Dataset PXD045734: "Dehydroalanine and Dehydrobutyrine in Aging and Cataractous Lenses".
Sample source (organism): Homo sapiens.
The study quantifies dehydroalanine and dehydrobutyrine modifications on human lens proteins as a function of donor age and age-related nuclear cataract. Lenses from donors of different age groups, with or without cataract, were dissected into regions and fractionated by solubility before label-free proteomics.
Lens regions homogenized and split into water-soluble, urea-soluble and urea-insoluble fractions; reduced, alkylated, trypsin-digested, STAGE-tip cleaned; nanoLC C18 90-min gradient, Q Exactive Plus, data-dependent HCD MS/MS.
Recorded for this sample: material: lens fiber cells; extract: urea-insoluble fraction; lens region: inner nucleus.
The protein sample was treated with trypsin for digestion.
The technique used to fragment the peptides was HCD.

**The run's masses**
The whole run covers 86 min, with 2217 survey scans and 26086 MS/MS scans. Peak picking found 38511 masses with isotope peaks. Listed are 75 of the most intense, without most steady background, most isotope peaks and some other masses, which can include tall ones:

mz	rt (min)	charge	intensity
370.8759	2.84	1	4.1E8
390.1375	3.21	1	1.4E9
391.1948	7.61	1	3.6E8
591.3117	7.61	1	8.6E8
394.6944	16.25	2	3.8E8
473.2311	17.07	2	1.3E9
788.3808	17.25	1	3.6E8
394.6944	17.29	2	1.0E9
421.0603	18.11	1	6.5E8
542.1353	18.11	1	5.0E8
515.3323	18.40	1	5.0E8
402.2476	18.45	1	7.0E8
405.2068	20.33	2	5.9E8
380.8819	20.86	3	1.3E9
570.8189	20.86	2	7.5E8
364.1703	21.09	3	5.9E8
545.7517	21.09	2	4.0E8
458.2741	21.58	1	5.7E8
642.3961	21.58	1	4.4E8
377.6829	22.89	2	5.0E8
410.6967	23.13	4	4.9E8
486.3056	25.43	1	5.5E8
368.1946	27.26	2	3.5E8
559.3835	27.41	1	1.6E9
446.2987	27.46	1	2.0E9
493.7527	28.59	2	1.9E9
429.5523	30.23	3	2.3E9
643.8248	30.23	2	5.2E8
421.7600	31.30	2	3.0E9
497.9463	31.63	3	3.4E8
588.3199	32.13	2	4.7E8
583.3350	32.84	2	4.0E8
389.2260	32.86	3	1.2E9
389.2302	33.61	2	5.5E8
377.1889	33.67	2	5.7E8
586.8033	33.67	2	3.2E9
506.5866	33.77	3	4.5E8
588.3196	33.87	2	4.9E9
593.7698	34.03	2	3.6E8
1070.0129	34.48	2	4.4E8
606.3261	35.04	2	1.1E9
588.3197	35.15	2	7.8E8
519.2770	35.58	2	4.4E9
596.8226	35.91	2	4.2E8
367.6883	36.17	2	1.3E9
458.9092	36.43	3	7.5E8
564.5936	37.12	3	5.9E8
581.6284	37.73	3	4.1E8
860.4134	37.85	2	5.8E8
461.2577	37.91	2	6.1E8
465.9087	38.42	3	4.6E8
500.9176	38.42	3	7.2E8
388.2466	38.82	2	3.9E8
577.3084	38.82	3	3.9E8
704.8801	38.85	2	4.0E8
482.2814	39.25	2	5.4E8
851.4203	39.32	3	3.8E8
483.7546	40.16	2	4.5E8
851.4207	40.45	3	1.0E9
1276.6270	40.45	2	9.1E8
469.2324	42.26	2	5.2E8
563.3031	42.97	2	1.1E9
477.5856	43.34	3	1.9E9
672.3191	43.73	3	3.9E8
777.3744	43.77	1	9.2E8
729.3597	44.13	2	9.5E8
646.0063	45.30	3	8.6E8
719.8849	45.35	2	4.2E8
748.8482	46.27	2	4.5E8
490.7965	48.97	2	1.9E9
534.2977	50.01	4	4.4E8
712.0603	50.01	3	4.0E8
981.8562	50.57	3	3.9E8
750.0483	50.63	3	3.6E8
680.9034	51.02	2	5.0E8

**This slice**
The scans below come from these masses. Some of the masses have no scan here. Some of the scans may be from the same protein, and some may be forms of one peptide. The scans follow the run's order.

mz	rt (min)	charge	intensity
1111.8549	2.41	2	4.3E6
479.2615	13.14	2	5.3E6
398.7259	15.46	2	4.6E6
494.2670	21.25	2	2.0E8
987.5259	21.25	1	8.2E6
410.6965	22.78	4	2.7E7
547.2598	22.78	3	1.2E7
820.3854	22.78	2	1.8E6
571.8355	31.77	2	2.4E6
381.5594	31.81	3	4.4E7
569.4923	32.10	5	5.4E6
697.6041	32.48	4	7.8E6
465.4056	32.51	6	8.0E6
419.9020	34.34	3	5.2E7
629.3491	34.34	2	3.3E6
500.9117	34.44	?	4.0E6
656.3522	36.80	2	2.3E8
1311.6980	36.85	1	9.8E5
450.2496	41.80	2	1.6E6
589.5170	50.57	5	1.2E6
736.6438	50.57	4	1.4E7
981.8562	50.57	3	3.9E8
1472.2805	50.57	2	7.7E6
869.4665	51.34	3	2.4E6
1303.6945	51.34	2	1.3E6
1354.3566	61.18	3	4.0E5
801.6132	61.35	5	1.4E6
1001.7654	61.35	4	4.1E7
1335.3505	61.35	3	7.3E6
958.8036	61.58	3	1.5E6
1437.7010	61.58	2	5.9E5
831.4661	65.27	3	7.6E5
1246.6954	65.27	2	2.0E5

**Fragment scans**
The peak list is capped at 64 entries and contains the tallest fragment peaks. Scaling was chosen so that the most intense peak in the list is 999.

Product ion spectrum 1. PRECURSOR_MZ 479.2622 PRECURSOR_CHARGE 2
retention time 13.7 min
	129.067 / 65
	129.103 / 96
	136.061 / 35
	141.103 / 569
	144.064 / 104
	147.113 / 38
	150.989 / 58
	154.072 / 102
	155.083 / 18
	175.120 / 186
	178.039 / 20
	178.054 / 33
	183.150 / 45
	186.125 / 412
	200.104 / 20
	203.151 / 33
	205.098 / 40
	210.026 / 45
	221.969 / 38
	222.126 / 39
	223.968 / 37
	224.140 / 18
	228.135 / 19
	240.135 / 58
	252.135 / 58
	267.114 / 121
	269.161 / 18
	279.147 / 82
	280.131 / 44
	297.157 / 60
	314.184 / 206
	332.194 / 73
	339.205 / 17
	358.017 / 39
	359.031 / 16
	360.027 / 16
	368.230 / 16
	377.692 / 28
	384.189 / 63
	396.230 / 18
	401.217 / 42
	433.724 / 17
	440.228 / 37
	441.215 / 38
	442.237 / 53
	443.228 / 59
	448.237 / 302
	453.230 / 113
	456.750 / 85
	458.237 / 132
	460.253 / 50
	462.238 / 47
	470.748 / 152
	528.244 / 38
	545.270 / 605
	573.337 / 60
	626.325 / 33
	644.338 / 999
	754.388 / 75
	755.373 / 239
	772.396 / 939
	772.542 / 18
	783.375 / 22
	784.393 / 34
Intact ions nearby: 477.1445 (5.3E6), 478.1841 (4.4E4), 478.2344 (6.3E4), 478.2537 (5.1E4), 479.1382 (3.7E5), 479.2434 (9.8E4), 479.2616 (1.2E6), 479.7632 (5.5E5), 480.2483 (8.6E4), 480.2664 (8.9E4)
Plausible peptides: {"(cam)-KQVSGPER": "moderate, 80%", "K(cam)QVSGPER": "very low, 10%"}
These differ only in where the modification sits.
What each peak is for the leading candidate: 155.083 = int(GP) | 175.120 = y1 | 186.125 = b1 | 228.135 = int(QV) | 297.157 = b2-17 | 314.184 = b2 | 384.189 = y3-17 | 396.230 = b3-17 | 401.217 = y3 | 440.228 = y4-18 | 441.215 = y4-17 | 458.237 = y4 | 470.748 = parent-17^2 | 528.244 = y5-17 | 545.270 = y5 | 626.325 = y6-18 | 644.338 = y6 | 754.388 = y7-18 | 755.373 = y7-17 | 772.396 = y7

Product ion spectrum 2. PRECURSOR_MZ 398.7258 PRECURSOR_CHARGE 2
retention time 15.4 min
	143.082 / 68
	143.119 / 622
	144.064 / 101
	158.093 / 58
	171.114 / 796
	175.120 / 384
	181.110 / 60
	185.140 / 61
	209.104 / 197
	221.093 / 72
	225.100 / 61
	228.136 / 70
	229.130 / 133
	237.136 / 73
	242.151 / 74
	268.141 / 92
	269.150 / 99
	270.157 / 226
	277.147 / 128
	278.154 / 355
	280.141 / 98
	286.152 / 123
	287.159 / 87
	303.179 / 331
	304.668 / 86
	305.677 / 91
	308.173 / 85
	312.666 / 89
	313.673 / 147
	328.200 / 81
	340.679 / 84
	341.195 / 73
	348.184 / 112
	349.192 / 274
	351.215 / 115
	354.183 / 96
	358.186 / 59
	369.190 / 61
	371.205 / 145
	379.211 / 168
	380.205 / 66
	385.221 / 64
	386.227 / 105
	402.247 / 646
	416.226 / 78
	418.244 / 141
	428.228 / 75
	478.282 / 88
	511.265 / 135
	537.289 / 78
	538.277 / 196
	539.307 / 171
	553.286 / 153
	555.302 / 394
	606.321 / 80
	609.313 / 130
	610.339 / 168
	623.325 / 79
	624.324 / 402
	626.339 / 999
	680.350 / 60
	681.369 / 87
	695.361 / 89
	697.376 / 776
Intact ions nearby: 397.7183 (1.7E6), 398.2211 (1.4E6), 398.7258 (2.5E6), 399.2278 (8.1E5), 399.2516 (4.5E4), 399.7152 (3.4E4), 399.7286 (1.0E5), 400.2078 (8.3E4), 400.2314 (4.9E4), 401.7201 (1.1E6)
Plausible peptides: {"VAAH(ox)VQR": "moderate, 70%"}
What each peak is: 143.082 = int(AA) | 143.119 = a2 | 158.093 = y1-17 | 171.114 = b2 | 175.120 = y1 | 225.100 = int(AH(ox)) | 228.136 = int(VQ) | 242.151 = b3 | 278.154 = y4^2 | 286.152 = y2-17 | 303.179 = y2 | 313.673 = y5^2 | 340.679 = y6-17^2 | 349.192 = y6^2 | 385.221 = y3-17 | 402.247 = y3 | 537.289 = y4-18 | 538.277 = y4-17 | 555.302 = y4 | 609.313 = y5-17 | 626.339 = y5 | 680.350 = y6-17 | 697.376 = y6

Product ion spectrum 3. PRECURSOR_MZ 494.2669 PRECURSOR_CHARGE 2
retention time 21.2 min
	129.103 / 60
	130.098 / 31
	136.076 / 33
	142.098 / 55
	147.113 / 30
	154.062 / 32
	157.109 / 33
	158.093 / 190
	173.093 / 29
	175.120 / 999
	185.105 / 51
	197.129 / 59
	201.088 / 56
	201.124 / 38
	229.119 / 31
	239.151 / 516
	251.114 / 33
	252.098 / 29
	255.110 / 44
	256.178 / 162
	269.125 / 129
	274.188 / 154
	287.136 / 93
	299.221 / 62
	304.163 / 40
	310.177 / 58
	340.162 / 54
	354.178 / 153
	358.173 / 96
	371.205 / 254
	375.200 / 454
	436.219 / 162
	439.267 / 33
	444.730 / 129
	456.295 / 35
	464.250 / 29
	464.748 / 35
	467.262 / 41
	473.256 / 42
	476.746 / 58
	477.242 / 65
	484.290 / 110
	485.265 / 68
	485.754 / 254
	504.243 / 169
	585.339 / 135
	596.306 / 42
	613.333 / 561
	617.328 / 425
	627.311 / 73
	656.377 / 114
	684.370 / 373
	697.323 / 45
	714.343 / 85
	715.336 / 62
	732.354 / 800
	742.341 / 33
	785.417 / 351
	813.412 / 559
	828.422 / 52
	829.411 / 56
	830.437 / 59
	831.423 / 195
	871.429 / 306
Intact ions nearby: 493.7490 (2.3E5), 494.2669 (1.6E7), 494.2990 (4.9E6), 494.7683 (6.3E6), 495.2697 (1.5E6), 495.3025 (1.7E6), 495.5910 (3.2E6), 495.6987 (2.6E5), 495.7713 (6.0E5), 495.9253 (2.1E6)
Plausible peptides: {"VRDLEAER": "very high, 99%"}
What each peak is: 157.109 = y1-18 | 158.093 = y1-17 | 173.093 = int(EA-28) | 175.120 = y1 | 201.088 = int(EA) | 201.124 = int(DL-28) | 229.119 = int(DL) | 239.151 = b2-17 | 256.178 = b2 | 287.136 = y2-17 | 304.163 = y2 | 354.178 = b3-17 | 358.173 = y3-17 | 371.205 = b3 | 375.200 = y3 | 436.219 = y7-17^2 | 444.730 = y7^2 | 456.295 = a4 | 467.262 = b4-17 | 484.290 = b4 | 485.265 = parent-18^2 | 485.754 = parent-17^2 | 504.243 = y4 | 585.339 = a5 | 596.306 = b5-17 | 613.333 = b5 | 617.328 = y5 | 656.377 = a6 | 684.370 = b6 | 714.343 = y6-18 | 732.354 = y6 | 785.417 = a7 | 813.412 = b7 | 871.429 = y7-17

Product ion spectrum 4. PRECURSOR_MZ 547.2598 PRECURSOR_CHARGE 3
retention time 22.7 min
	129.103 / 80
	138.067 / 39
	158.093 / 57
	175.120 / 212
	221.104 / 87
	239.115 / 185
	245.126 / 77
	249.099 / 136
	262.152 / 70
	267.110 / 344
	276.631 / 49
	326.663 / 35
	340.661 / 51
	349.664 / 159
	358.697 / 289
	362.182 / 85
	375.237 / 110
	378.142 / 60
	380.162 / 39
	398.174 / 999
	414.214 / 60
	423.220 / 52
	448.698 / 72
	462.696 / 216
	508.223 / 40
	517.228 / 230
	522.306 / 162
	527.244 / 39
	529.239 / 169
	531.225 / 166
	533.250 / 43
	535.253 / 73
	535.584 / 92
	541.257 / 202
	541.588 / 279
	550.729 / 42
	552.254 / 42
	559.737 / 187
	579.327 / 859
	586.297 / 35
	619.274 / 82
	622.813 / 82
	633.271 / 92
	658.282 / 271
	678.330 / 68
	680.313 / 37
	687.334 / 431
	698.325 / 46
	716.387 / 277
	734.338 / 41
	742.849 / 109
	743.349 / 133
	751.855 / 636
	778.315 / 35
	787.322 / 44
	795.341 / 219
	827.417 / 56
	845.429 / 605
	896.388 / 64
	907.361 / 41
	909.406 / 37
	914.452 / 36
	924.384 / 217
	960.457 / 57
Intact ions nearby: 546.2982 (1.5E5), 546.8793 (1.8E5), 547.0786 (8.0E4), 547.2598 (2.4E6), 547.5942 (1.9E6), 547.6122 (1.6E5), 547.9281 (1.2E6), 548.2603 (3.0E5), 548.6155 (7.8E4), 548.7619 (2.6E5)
Plausible peptides: {"HEERQDEHGFISR": "very high, 99%"}
What each peak is: 158.093 = y1-17 | 175.120 = y1 | 239.115 = a2 | 245.126 = y2-17 | 249.099 = b2-18 | 262.152 = y2 | 267.110 = b2 | 276.631 = b4^2 | 340.661 = b5^2 | 358.697 = y6^2 | 375.237 = y3 | 378.142 = b3-18 | 398.174 = b6^2 | 414.214 = y7-18^2 | 423.220 = y7^2 | 462.696 = b7^2 | 522.306 = y4 | 529.239 = int(ERQD) | 531.225 = b8^2 | 541.257 = parent-18^3 | 541.588 = parent-17^3 | 550.729 = b9-18^2 | 552.254 = b4 | 559.737 = b9^2 | 579.327 = y5 | 622.813 = y10^2 | 633.271 = b10^2 | 678.330 = y11-18^2 | 680.313 = b5 | 687.334 = y11^2 | 716.387 = y6 | 742.849 = y12-18^2 | 743.349 = y12-17^2 | 751.855 = y12^2 | 778.315 = b6-17 | 795.341 = b6 | 827.417 = y7-18 | 845.429 = y7 | 896.388 = a7 | 907.361 = b7-17 | 924.384 = b7 | 960.457 = y8

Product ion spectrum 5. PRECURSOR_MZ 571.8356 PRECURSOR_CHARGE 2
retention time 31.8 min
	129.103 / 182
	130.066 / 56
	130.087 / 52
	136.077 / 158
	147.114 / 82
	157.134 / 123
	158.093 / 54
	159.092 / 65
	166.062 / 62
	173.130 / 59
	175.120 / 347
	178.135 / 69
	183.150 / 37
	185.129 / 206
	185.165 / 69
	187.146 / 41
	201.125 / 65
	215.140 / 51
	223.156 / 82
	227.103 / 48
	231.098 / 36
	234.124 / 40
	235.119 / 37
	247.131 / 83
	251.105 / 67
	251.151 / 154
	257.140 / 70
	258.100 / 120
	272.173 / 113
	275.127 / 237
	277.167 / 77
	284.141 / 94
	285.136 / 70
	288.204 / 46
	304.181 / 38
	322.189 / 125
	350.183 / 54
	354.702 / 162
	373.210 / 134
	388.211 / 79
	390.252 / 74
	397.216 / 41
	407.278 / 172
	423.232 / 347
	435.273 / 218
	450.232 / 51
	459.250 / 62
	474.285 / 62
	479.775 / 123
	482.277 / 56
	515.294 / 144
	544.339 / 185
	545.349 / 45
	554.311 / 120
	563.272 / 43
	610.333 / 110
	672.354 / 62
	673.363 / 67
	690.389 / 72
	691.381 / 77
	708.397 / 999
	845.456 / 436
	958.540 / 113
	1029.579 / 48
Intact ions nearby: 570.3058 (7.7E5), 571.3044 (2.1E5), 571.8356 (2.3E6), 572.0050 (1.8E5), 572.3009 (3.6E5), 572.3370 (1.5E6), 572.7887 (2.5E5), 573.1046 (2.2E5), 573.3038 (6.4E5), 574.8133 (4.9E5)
Plausible peptides: {"IAIHHPWIR": "very high, 98%"}
What each peak is: 157.134 = a2 | 158.093 = y1-17 | 159.092 = W immonium | 175.120 = y1 | 185.129 = b2 | 223.156 = int(IH-28) | 235.119 = int(HP) | 247.131 = int(HH-28) | 251.151 = int(IH) | 275.127 = int(HH) | 284.141 = int(PW) | 288.204 = y2 | 322.189 = int(AIH) | 354.702 = y5^2 | 388.211 = int(IHH) | 407.278 = a4 | 423.232 = y6^2 | 435.273 = b4 | 459.250 = int(AIHH) | 474.285 = y3 | 479.775 = y7^2 | 515.294 = y8^2 | 708.397 = y5 | 845.456 = y6 | 958.540 = y7 | 1029.579 = y8

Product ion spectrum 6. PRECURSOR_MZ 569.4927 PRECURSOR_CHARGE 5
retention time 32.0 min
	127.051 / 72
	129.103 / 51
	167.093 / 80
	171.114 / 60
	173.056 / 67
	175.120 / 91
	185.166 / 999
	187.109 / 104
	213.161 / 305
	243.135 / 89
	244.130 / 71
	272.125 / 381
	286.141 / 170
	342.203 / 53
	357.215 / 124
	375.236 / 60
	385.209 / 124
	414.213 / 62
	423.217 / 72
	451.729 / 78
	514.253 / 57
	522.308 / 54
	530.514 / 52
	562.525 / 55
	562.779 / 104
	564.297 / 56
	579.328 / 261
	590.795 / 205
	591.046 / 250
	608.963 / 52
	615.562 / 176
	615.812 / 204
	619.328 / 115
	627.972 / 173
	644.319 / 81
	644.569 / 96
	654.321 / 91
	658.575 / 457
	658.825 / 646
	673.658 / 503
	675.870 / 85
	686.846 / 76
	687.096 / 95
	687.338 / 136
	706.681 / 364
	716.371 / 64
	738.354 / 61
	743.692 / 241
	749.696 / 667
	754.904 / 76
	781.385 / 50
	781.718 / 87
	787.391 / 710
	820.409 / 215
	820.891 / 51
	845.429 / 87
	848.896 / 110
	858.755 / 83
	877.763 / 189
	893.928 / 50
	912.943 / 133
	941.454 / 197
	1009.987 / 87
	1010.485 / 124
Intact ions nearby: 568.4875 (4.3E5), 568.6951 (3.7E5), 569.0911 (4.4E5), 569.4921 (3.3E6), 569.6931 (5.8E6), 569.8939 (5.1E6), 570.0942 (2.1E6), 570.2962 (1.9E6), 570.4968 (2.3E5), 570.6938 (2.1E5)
Against scan 4, this peptide measures about 1203.67 Da heavier. The peaks in common include that scan's y1, y3, y4, y5, y7, y7^2 and y11^2.
Plausible peptides: {"VLGDVIEVHGKH(cam)EERQDEHGFISR": "low, 60%", "VLGDVIEVHGKHE(cam)ERQDEHGFISR": "very low, 10%"}
These differ only in where the modification sits.
What each peak is for the leading candidate: 171.114 = int(LG) | 173.056 = int(GD) | 175.120 = y1 | 185.166 = a2 | 213.161 = b2 | 243.135 = int(IE) | 272.125 = int(GDV) | 286.141 = int(LGD) | 342.203 = int(VIE) | 357.215 = a4 | 375.236 = y3 | 385.209 = b4 | 414.213 = y7-18^2 | 423.217 = y7^2 | 522.308 = y4 | 579.328 = y5 | 608.963 = y14^3 | 627.972 = y15^3 | 673.658 = y16^3 | 687.338 = y11^2 | 706.681 = y17^3 | 749.696 = y18^3 | 787.391 = y19^3 | 820.409 = y20^3 | 845.429 = y7 | 848.896 = y13^2 | 858.755 = y21^3 | 877.763 = y22^3 | 912.943 = y14^2 | 941.454 = y15^2 | 1009.987 = y16^2 | 1010.485 = y16^2 isotope

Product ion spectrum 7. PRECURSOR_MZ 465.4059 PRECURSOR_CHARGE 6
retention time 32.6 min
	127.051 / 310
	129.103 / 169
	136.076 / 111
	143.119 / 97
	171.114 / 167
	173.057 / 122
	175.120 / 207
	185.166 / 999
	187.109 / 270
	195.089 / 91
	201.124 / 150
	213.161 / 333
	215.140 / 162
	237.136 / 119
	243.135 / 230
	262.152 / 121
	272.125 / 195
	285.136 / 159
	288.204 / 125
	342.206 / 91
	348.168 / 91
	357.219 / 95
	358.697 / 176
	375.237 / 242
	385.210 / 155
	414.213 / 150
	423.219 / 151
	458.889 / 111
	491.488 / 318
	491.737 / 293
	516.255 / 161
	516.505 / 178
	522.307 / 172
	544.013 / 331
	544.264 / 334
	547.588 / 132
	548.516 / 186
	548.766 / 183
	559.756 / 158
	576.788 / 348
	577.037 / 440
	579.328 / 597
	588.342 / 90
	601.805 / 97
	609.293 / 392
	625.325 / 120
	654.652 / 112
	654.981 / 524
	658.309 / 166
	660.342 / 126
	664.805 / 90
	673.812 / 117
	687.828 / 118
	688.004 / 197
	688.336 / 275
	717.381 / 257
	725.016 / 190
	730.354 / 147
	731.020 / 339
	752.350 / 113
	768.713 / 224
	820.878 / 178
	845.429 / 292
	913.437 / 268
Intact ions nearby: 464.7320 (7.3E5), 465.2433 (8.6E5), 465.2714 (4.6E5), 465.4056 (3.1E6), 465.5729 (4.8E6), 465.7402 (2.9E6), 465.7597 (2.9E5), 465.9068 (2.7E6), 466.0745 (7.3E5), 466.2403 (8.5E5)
Against scan 4, the neutral mass is about 1147.63 Da heavier. Shared peaks include that scan's y1, y2, y3, y4, y5, y6^2, y7 and y7^2.
Plausible peptides: {"VLGDVIEVHGKHEERQ(deam)DEHGFISR": "high, 95%"}
What each peak is: 143.119 = int(LG-28) | 171.114 = int(LG) | 173.057 = int(GD) | 175.120 = y1 | 185.166 = a2 | 195.089 = int(HG) | 201.124 = int(IS) | 213.161 = b2 | 215.140 = int(IE-28) | 237.136 = int(VH) | 243.135 = int(IE) | 262.152 = y2 | 272.125 = int(GDV) | 342.206 = int(VIE) | 358.697 = y6^2 | 375.237 = y3 | 385.210 = b4 | 414.213 = y7-18^2 | 423.219 = y7^2 | 458.889 = y11^3 | 522.307 = y4 | 547.588 = y13^3 | 579.328 = y5 | 609.293 = y15^3 | 654.981 = y16^3 | 687.828 = y11^2 | 688.004 = y17^3 | 688.336 = y17^3 isotope | 731.020 = y18^3 | 752.350 = y12^2 | 768.713 = y19^3 | 820.878 = y13^2 | 845.429 = y7 | 913.437 = y15^2

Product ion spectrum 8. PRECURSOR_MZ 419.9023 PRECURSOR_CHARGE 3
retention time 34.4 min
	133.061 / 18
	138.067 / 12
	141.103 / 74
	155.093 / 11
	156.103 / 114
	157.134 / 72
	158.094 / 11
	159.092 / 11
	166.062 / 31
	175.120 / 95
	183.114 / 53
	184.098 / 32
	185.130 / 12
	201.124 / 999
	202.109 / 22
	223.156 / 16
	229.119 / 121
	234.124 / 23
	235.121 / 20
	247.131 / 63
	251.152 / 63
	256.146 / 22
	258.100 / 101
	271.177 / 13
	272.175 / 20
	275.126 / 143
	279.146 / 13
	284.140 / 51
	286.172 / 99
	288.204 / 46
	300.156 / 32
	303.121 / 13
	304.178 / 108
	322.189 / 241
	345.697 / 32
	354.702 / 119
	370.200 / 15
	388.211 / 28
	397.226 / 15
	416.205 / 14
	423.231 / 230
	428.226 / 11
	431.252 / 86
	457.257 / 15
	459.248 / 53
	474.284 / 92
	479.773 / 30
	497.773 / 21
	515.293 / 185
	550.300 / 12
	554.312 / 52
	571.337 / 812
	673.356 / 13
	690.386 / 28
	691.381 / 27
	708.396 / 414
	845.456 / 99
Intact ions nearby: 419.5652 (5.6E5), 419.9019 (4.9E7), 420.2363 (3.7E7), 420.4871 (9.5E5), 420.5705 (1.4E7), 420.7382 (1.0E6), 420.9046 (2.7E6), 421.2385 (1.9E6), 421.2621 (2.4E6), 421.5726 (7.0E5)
Compared with scan 5, this peptide measures about 115.03 Da heavier. Recurring here: that scan's y2, y3, y5, y5^2, y6, y6^2, y7^2 and y8^2. Shifted by that mass: scan 5's b2 to 300.156 (b3 here), b4 to 550.300 (b5 here).
Plausible peptides: {"DIAIHHPWIR": "very high, 99%"}
What each peak is: 157.134 = int(IA-28) | 158.094 = y1-17 | 159.092 = W immonium | 175.120 = y1 | 185.130 = int(IA) | 201.124 = a2 | 223.156 = int(IH-28) | 229.119 = b2 | 235.121 = int(HP) | 247.131 = int(HH-28) | 251.152 = int(IH) | 256.146 = int(PW-28) | 271.177 = y2-17 | 275.126 = int(HH) | 284.140 = int(PW) | 286.172 = y4^2 | 288.204 = y2 | 300.156 = b3 | 322.189 = int(AIH) | 354.702 = y5^2 | 388.211 = int(IHH) | 397.226 = int(PWI) | 423.231 = y6^2 | 457.257 = y3-17 | 459.248 = int(AIHH) | 474.284 = y3 | 479.773 = y7^2 | 515.293 = y8^2 | 550.300 = b5 | 554.312 = y4-17 | 571.337 = y4 | 708.396 = y5 | 845.456 = y6

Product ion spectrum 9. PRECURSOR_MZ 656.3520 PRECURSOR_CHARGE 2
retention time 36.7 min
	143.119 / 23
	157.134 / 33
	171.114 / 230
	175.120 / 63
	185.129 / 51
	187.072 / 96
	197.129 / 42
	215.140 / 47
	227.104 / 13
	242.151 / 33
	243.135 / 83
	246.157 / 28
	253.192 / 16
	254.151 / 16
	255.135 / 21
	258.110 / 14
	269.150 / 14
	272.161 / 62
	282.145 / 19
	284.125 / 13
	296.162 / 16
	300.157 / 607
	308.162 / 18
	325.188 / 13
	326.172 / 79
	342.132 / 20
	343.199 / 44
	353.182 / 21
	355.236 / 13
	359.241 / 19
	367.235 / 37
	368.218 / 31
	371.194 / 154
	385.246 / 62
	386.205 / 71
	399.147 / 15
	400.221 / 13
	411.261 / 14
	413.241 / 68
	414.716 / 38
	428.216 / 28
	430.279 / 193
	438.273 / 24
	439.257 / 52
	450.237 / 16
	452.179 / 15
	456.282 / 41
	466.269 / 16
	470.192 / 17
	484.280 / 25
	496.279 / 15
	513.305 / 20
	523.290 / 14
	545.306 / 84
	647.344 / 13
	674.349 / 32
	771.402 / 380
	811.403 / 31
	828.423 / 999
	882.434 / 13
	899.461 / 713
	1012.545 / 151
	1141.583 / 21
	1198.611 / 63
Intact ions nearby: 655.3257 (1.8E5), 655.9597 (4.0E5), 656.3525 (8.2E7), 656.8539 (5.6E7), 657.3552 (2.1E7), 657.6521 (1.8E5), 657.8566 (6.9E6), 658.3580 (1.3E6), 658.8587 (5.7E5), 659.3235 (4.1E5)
Plausible peptides: {"LGELAGPEDALAR": "very high, 99%"}
What each peak is: 143.119 = a2 | 157.134 = int(LA-28) | 171.114 = b2 | 175.120 = y1 | 185.129 = int(LA) | 187.072 = int(GE) | 215.140 = int(EL-28) | 227.104 = int(PE) | 242.151 = int(LAG) | 243.135 = int(EL) | 246.157 = y2 | 272.161 = a3 | 282.145 = b3-18 | 284.125 = int(GPE) | 300.157 = b3 | 342.132 = int(PED) | 359.241 = y3 | 371.194 = int(GELA) | 385.246 = a4 | 386.205 = y7^2 | 413.241 = b4 | 414.716 = y8^2 | 430.279 = y4 | 450.237 = y9^2 | 456.282 = a5 | 466.269 = b5-18 | 484.280 = b5 | 523.290 = b6-18 | 545.306 = y5 | 647.344 = parent-18^2 | 674.349 = y6 | 771.402 = y7 | 811.403 = y8-17 | 828.423 = y8 | 899.461 = y9 | 1012.545 = y10 | 1141.583 = y11 | 1198.611 = y12

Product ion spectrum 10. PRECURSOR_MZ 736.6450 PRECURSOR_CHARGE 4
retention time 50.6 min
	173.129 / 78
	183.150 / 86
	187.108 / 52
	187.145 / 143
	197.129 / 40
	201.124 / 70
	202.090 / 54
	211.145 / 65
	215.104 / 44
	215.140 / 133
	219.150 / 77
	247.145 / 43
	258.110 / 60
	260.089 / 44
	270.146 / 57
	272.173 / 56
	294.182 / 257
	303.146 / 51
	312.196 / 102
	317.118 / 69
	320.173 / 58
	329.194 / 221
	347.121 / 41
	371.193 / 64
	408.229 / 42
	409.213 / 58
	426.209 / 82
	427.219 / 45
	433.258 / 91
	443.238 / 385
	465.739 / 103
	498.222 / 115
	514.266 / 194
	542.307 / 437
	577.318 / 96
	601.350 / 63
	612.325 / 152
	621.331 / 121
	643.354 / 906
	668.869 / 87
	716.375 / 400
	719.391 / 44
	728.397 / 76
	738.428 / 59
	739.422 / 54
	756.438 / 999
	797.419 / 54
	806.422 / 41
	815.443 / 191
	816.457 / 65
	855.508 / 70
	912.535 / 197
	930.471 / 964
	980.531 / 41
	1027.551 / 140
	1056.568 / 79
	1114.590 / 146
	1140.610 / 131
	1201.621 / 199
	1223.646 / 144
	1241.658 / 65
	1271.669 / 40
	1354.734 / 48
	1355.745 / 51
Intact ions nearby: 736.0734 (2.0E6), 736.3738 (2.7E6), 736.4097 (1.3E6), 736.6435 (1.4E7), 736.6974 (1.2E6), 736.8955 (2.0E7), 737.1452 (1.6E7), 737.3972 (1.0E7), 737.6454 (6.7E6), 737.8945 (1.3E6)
Plausible peptides: {"YRIPADVDPLTITSSLSSDGVLTVNGPR": "very high, 99%"}
What each peak is: 173.129 = int(SL-28) | 183.150 = int(IP-28) | 187.108 = int(DV-28) | 187.145 = int(LT-28) | 197.129 = int(LT-18) | 201.124 = int(SL) | 211.145 = int(IP) | 215.104 = int(DV) | 215.140 = int(LT) | 260.089 = int(SDG) | 272.173 = y2 | 294.182 = int(PLT-18) | 303.146 = b2-17 | 312.196 = int(PLT) | 320.173 = b2 | 329.194 = y3 | 347.121 = int(SSDG) | 408.229 = b7^2 | 426.209 = y4-17 | 427.219 = int(DPLT) | 433.258 = b3 | 443.238 = y4 | 465.739 = b8^2 | 498.222 = int(PADVD) | 514.266 = b9^2 | 542.307 = y5 | 601.350 = b5 | 612.325 = b11-18^2 | 621.331 = b11^2 | 643.354 = y6 | 668.869 = b12-18^2 | 716.375 = b6 | 719.391 = b13-18^2 | 728.397 = b13^2 | 738.428 = y7-18 | 756.438 = y7 | 806.422 = b15-18^2 | 815.443 = b7 | 855.508 = y8 | 912.535 = y9 | 930.471 = b8 | 1027.551 = y10 | 1114.590 = y11 | 1140.610 = b10 | 1201.621 = y12 | 1223.646 = b11-18 | 1241.658 = b11 | 1354.734 = b12 | 1355.745 = b12 isotope

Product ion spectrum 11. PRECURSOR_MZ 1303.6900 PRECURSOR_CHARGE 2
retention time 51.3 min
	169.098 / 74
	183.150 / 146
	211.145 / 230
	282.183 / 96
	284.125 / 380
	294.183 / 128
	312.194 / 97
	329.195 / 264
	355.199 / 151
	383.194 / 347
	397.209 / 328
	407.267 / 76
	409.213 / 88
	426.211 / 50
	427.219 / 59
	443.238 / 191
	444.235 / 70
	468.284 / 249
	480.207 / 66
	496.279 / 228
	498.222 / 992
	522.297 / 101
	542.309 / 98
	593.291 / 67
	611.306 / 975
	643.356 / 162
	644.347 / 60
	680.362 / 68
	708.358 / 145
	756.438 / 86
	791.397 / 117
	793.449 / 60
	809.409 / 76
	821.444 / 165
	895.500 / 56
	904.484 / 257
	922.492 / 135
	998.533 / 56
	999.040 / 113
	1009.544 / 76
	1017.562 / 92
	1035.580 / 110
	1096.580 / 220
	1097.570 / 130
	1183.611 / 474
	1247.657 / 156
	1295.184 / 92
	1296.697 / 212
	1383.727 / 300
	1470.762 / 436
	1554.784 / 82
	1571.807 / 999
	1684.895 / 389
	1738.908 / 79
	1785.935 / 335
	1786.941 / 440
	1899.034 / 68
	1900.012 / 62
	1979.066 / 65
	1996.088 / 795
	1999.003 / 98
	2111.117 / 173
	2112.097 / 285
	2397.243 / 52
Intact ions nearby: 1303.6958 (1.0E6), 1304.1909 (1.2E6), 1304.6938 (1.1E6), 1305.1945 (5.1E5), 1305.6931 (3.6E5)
Compared with scan 10, this peptide measures about 337.19 Da lighter. Recurring here: scan 10's y3, y4, y5, y6 and y7.
Plausible peptides: {"IPADVDPLTITSSLSSD(-h2o)GVLTVNGPR": "high, 90%"}
What each peak is: 169.098 = int(PA) | 183.150 = a2 | 211.145 = b2 | 282.183 = b3 | 284.125 = int(PAD) | 294.183 = int(PLT-18) | 312.194 = int(PLT) | 329.195 = y3 | 383.194 = int(PADV) | 397.209 = b4 | 426.211 = y4-17 | 427.219 = int(DPLT) | 443.238 = y4 | 468.284 = a5 | 496.279 = b5 | 498.222 = int(PADVD) | 542.309 = y5 | 593.291 = b6-18 | 611.306 = b6 | 643.356 = y6 | 680.362 = a7 | 708.358 = b7 | 756.438 = y7 | 793.449 = a8 | 821.444 = b8 | 895.500 = y9-17 | 904.484 = b9-18 | 922.492 = b9 | 1009.544 = y10 | 1017.562 = b10-18 | 1035.580 = b10 | 1096.580 = y11 | 1183.611 = y12 | 1295.184 = parent-17^2 | 1296.697 = y13 | 1383.727 = y14 | 1470.762 = y15 | 1554.784 = y16-17 | 1571.807 = y16 | 1684.895 = y17 | 1785.935 = y18 | 1786.941 = y18 isotope | 1899.034 = y19 | 1979.066 = y20-17 | 1996.088 = y20 | 2111.117 = y21

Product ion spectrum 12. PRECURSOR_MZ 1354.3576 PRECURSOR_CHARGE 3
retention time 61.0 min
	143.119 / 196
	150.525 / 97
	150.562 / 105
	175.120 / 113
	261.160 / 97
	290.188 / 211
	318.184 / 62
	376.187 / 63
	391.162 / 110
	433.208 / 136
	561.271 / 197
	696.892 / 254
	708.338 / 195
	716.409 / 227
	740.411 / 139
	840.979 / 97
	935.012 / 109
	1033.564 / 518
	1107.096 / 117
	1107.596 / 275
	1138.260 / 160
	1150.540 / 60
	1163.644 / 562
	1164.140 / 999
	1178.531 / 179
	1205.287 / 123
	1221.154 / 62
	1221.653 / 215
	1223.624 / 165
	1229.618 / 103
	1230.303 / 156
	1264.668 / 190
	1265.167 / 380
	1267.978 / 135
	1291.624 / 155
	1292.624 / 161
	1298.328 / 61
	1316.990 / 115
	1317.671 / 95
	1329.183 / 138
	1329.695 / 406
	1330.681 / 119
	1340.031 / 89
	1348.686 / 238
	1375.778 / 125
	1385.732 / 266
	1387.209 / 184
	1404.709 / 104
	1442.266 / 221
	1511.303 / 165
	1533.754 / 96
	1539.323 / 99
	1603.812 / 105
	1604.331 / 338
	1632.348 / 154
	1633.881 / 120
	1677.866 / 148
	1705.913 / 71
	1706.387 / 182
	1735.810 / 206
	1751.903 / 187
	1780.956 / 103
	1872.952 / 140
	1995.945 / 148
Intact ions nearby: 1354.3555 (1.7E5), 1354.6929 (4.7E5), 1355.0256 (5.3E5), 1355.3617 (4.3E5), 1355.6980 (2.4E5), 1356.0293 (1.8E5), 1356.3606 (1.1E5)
Plausible peptides: {"(cam)-LFDQFFGEHLLESDLFPTSTSLSPFYLRPPSFLR": "moderate, 65%"}
What each peak is: 143.119 = a1 | 175.120 = y1 | 261.160 = int(LF) | 290.188 = a2 | 318.184 = b2 | 376.187 = int(DLF) | 391.162 = int(FDQ) | 433.208 = b3 | 561.271 = b4 | 696.892 = y11^2 | 708.338 = b5 | 716.409 = y6 | 740.411 = y12^2 | 1033.564 = y18^2 | 1107.096 = y19^2 | 1107.596 = y19^2 isotope | 1150.540 = a9 | 1163.644 = y20^2 | 1164.140 = y20^2 isotope | 1178.531 = b9 | 1221.154 = y21^2 | 1264.668 = y22^2 | 1265.167 = y22^2 isotope | 1291.624 = b10 | 1292.624 = b10 isotope | 1329.183 = y23^2 | 1329.695 = y23^2 isotope | 1348.686 = parent-17^3 | 1375.778 = y11-17 | 1385.732 = y24^2 | 1404.709 = b11 | 1442.266 = y25^2 | 1533.754 = b12 | 1603.812 = y28^2 | 1735.810 = b14 | 1780.956 = y15 | 1995.945 = b16

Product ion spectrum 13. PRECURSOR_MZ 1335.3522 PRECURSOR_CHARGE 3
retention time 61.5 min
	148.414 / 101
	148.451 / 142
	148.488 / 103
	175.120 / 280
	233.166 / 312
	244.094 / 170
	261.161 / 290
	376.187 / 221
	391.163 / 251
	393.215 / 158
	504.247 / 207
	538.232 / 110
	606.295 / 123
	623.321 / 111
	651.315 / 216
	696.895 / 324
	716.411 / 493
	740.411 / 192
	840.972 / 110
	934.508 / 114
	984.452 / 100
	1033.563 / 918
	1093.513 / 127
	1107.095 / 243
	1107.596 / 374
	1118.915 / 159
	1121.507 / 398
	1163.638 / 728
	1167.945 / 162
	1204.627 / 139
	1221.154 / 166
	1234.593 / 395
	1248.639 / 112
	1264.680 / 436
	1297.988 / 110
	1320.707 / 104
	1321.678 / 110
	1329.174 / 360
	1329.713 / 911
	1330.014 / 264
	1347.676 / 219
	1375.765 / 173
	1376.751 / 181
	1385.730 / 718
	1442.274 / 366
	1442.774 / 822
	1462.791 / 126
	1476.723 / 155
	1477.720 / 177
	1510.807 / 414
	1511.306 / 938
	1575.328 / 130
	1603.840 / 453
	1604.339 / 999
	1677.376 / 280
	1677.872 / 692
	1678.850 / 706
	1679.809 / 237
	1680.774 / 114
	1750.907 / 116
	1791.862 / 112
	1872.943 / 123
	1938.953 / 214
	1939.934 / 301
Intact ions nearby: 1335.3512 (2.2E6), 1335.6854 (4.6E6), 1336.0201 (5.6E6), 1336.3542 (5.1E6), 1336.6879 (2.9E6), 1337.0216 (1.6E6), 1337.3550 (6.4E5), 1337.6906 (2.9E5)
Plausible peptides: {"LFDQFFGEHLLESDLFPTSTSLSPFYLRPPSFLR": "very high, 99%"}
What each peak is: 175.120 = y1 | 233.166 = a2 | 244.094 = int(DQ) | 261.161 = b2 | 376.187 = b3 | 391.163 = int(FDQ) | 504.247 = b4 | 538.232 = int(FDQF) | 623.321 = a5 | 651.315 = b5 | 696.895 = y11^2 | 716.411 = y6 | 740.411 = y12^2 | 934.508 = y16^2 | 984.452 = b8 | 1033.563 = y18^2 | 1093.513 = a9 | 1107.095 = y19^2 | 1107.596 = y19^2 isotope | 1121.507 = b9 | 1163.638 = y20^2 | 1221.154 = y21^2 | 1234.593 = b10 | 1248.639 = y32^3 | 1264.680 = y22^2 | 1347.676 = b11 | 1375.765 = y11-17 | 1385.730 = y24^2 | 1442.274 = y25^2 | 1442.774 = y25^2 isotope | 1462.791 = y12-17 | 1476.723 = b12 | 1477.720 = b12 isotope | 1510.807 = y26^2 | 1511.306 = y26^2 isotope | 1575.328 = y27^2 | 1603.840 = y28^2 | 1604.339 = y28^2 isotope | 1677.376 = y29^2 | 1677.872 = y29^2 isotope | 1750.907 = y30^2 | 1791.862 = b15 | 1938.953 = b16

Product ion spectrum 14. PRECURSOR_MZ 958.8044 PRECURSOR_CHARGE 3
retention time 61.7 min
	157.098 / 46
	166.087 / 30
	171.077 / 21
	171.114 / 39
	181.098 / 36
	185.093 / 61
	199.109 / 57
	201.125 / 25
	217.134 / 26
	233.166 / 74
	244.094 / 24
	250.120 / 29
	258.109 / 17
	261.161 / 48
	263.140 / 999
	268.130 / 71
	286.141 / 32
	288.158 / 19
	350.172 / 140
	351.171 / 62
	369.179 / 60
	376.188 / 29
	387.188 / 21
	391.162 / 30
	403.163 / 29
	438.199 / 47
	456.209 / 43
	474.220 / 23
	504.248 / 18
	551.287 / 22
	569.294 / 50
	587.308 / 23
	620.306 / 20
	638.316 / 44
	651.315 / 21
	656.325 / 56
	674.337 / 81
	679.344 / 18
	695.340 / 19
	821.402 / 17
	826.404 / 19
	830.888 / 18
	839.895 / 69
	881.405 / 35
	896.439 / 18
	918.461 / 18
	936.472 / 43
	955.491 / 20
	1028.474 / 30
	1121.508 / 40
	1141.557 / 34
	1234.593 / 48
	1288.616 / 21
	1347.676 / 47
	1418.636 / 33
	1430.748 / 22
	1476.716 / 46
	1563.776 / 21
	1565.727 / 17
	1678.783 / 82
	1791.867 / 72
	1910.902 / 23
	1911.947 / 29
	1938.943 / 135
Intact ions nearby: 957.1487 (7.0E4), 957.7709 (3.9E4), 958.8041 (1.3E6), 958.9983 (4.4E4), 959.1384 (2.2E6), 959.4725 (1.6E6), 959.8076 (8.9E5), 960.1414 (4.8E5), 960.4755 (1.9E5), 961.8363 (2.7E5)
Relative to scan 13, the neutral mass is about 1129.64 Da lighter. The peaks in common include scan 13's b4, b5, b9, b10, b11, b12, b15 and b16.
Plausible peptides: {"LFDQFFGEHLLESDLFPTSTSLSPF": "very high, 99%"}
What each peak is: 157.098 = int(SP-28) | 166.087 = y1 | 171.114 = int(PT-28) | 181.098 = int(PT-18) | 185.093 = int(SP) | 199.109 = int(PT) | 201.125 = int(SL) | 233.166 = a2 | 244.094 = int(DQ) | 261.161 = b2 | 263.140 = y2 | 268.130 = int(PTS-18) | 286.141 = int(PTS) | 288.158 = int(SLS) | 350.172 = y3 | 376.188 = b3 | 387.188 = int(PTST) | 391.162 = int(FDQ) | 474.220 = int(PTSTS) | 504.248 = b4 | 587.308 = int(PTSTSL) | 651.315 = b5 | 674.337 = b11^2 | 821.402 = y8-18 | 830.888 = b14-18^2 | 839.895 = b14^2 | 896.439 = b15^2 | 918.461 = y9-18 | 936.472 = y9 | 1121.508 = b9 | 1234.593 = b10 | 1347.676 = b11 | 1476.716 = b12 | 1678.783 = b14 | 1791.867 = b15 | 1938.943 = b16

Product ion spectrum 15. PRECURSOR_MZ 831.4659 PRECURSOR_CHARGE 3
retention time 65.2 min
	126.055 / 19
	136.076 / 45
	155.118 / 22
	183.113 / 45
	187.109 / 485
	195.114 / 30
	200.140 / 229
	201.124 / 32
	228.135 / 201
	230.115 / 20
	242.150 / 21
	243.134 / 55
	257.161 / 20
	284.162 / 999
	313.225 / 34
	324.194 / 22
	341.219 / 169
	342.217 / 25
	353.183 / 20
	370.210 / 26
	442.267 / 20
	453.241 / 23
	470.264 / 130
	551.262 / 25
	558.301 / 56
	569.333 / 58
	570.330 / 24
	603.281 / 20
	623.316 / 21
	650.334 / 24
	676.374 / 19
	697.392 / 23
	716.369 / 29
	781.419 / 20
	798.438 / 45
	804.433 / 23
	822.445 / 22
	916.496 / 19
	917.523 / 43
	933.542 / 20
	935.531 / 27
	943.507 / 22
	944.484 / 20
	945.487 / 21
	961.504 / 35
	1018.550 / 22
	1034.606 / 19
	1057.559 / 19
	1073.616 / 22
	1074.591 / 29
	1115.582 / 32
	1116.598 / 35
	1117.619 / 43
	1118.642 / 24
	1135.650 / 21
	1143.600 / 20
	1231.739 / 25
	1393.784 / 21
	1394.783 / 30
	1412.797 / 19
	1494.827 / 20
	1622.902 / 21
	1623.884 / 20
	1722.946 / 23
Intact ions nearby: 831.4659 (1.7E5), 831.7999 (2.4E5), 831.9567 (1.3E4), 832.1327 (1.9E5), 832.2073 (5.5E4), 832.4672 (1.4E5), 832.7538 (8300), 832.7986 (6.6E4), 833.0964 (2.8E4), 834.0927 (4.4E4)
Plausible peptides: {"NLLEVQTYISILQQIIHTTPPA": "very high, 99%"}
What each peak is: 136.076 = Y immonium | 183.113 = int(IS-18) | 187.109 = y2 | 195.114 = int(PP) | 200.140 = a2 | 201.124 = int(IS) | 228.135 = b2 | 230.115 = int(QT) | 242.150 = int(LQ) | 243.134 = int(LE) | 284.162 = y3 | 313.225 = a3 | 324.194 = b3-17 | 341.219 = b3 | 370.210 = int(LQQ) | 442.267 = a4 | 453.241 = b4-17 | 470.264 = b4 | 569.333 = b5 | 623.316 = y6 | 697.392 = b6 | 781.419 = b7-17 | 798.438 = b7 | 944.484 = b8-17 | 945.487 = b8-17 isotope | 961.504 = b8 | 1057.559 = b9-17 | 1074.591 = b9 | 1143.600 = b10-18

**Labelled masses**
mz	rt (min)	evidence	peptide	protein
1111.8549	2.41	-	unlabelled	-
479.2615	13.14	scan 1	(cam)-KQVSGPER (site uncertain)	CRYAB
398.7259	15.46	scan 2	VAAH(ox)VQR (uncertain)	BFSP1, if the peptide is right
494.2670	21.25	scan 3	VRDLEAER	BFSP1
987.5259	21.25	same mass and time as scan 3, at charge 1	VRDLEAER	BFSP1
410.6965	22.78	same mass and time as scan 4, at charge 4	HEERQDEHGFISR	CRYAB
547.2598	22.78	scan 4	HEERQDEHGFISR	CRYAB
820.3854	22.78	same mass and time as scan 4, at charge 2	HEERQDEHGFISR	CRYAB
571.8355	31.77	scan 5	IAIHHPWIR	CRYAB
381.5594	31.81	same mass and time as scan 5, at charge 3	IAIHHPWIR	CRYAB
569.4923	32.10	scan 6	VLGDVIEVHGKH(cam)EERQDEHGFISR (uncertain)	CRYAB, if the peptide is right
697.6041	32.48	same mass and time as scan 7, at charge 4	VLGDVIEVHGKHEERQ(deam)DEHGFISR	CRYAB
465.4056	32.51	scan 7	VLGDVIEVHGKHEERQ(deam)DEHGFISR	CRYAB
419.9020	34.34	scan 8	DIAIHHPWIR	CRYAB
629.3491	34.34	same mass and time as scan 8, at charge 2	DIAIHHPWIR	CRYAB
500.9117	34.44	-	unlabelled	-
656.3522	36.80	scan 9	LGELAGPEDALAR	BFSP1
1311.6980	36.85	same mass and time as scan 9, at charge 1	LGELAGPEDALAR	BFSP1
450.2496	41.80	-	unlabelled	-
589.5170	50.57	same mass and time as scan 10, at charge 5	YRIPADVDPLTITSSLSSDGVLTVNGPR	CRYAB
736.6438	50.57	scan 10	YRIPADVDPLTITSSLSSDGVLTVNGPR	CRYAB
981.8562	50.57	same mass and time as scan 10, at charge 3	YRIPADVDPLTITSSLSSDGVLTVNGPR	CRYAB
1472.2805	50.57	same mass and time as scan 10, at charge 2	YRIPADVDPLTITSSLSSDGVLTVNGPR	CRYAB
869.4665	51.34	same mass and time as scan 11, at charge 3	IPADVDPLTITSSLSSD(-h2o)GVLTVNGPR	CRYAB
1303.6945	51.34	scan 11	IPADVDPLTITSSLSSD(-h2o)GVLTVNGPR	CRYAB
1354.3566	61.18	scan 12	(cam)-LFDQFFGEHLLESDLFPTSTSLSPFYLRPPSFLR (uncertain)	CRYAB, if the peptide is right
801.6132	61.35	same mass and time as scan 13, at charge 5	LFDQFFGEHLLESDLFPTSTSLSPFYLRPPSFLR	CRYAB
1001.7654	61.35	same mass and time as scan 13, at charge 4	LFDQFFGEHLLESDLFPTSTSLSPFYLRPPSFLR	CRYAB
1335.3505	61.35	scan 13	LFDQFFGEHLLESDLFPTSTSLSPFYLRPPSFLR	CRYAB
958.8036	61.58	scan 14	LFDQFFGEHLLESDLFPTSTSLSPF	CRYAB
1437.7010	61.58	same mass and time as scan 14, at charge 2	LFDQFFGEHLLESDLFPTSTSLSPF	CRYAB
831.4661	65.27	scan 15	NLLEVQTYISILQQIIHTTPPA	BFSP1
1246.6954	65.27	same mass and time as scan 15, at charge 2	NLLEVQTYISILQQIIHTTPPA	BFSP1

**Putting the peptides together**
- Scans 1, 4, 5, 7, 8, 10, 11, 13 and 14: 9 peptides of Alpha-crystallin B chain (CRYAB, P02511). These scans cover residues 2-11, 23-56, 93-116 and 122-157 of its 175 residues. Scans 6 and 12 may belong here too.
- Scans 3, 9 and 15: 3 peptides of Filensin (BFSP1, Q12934). These scans cover residues 78-90, 99-106 and 179-200 of its 665 residues. Scan 2 may belong here too.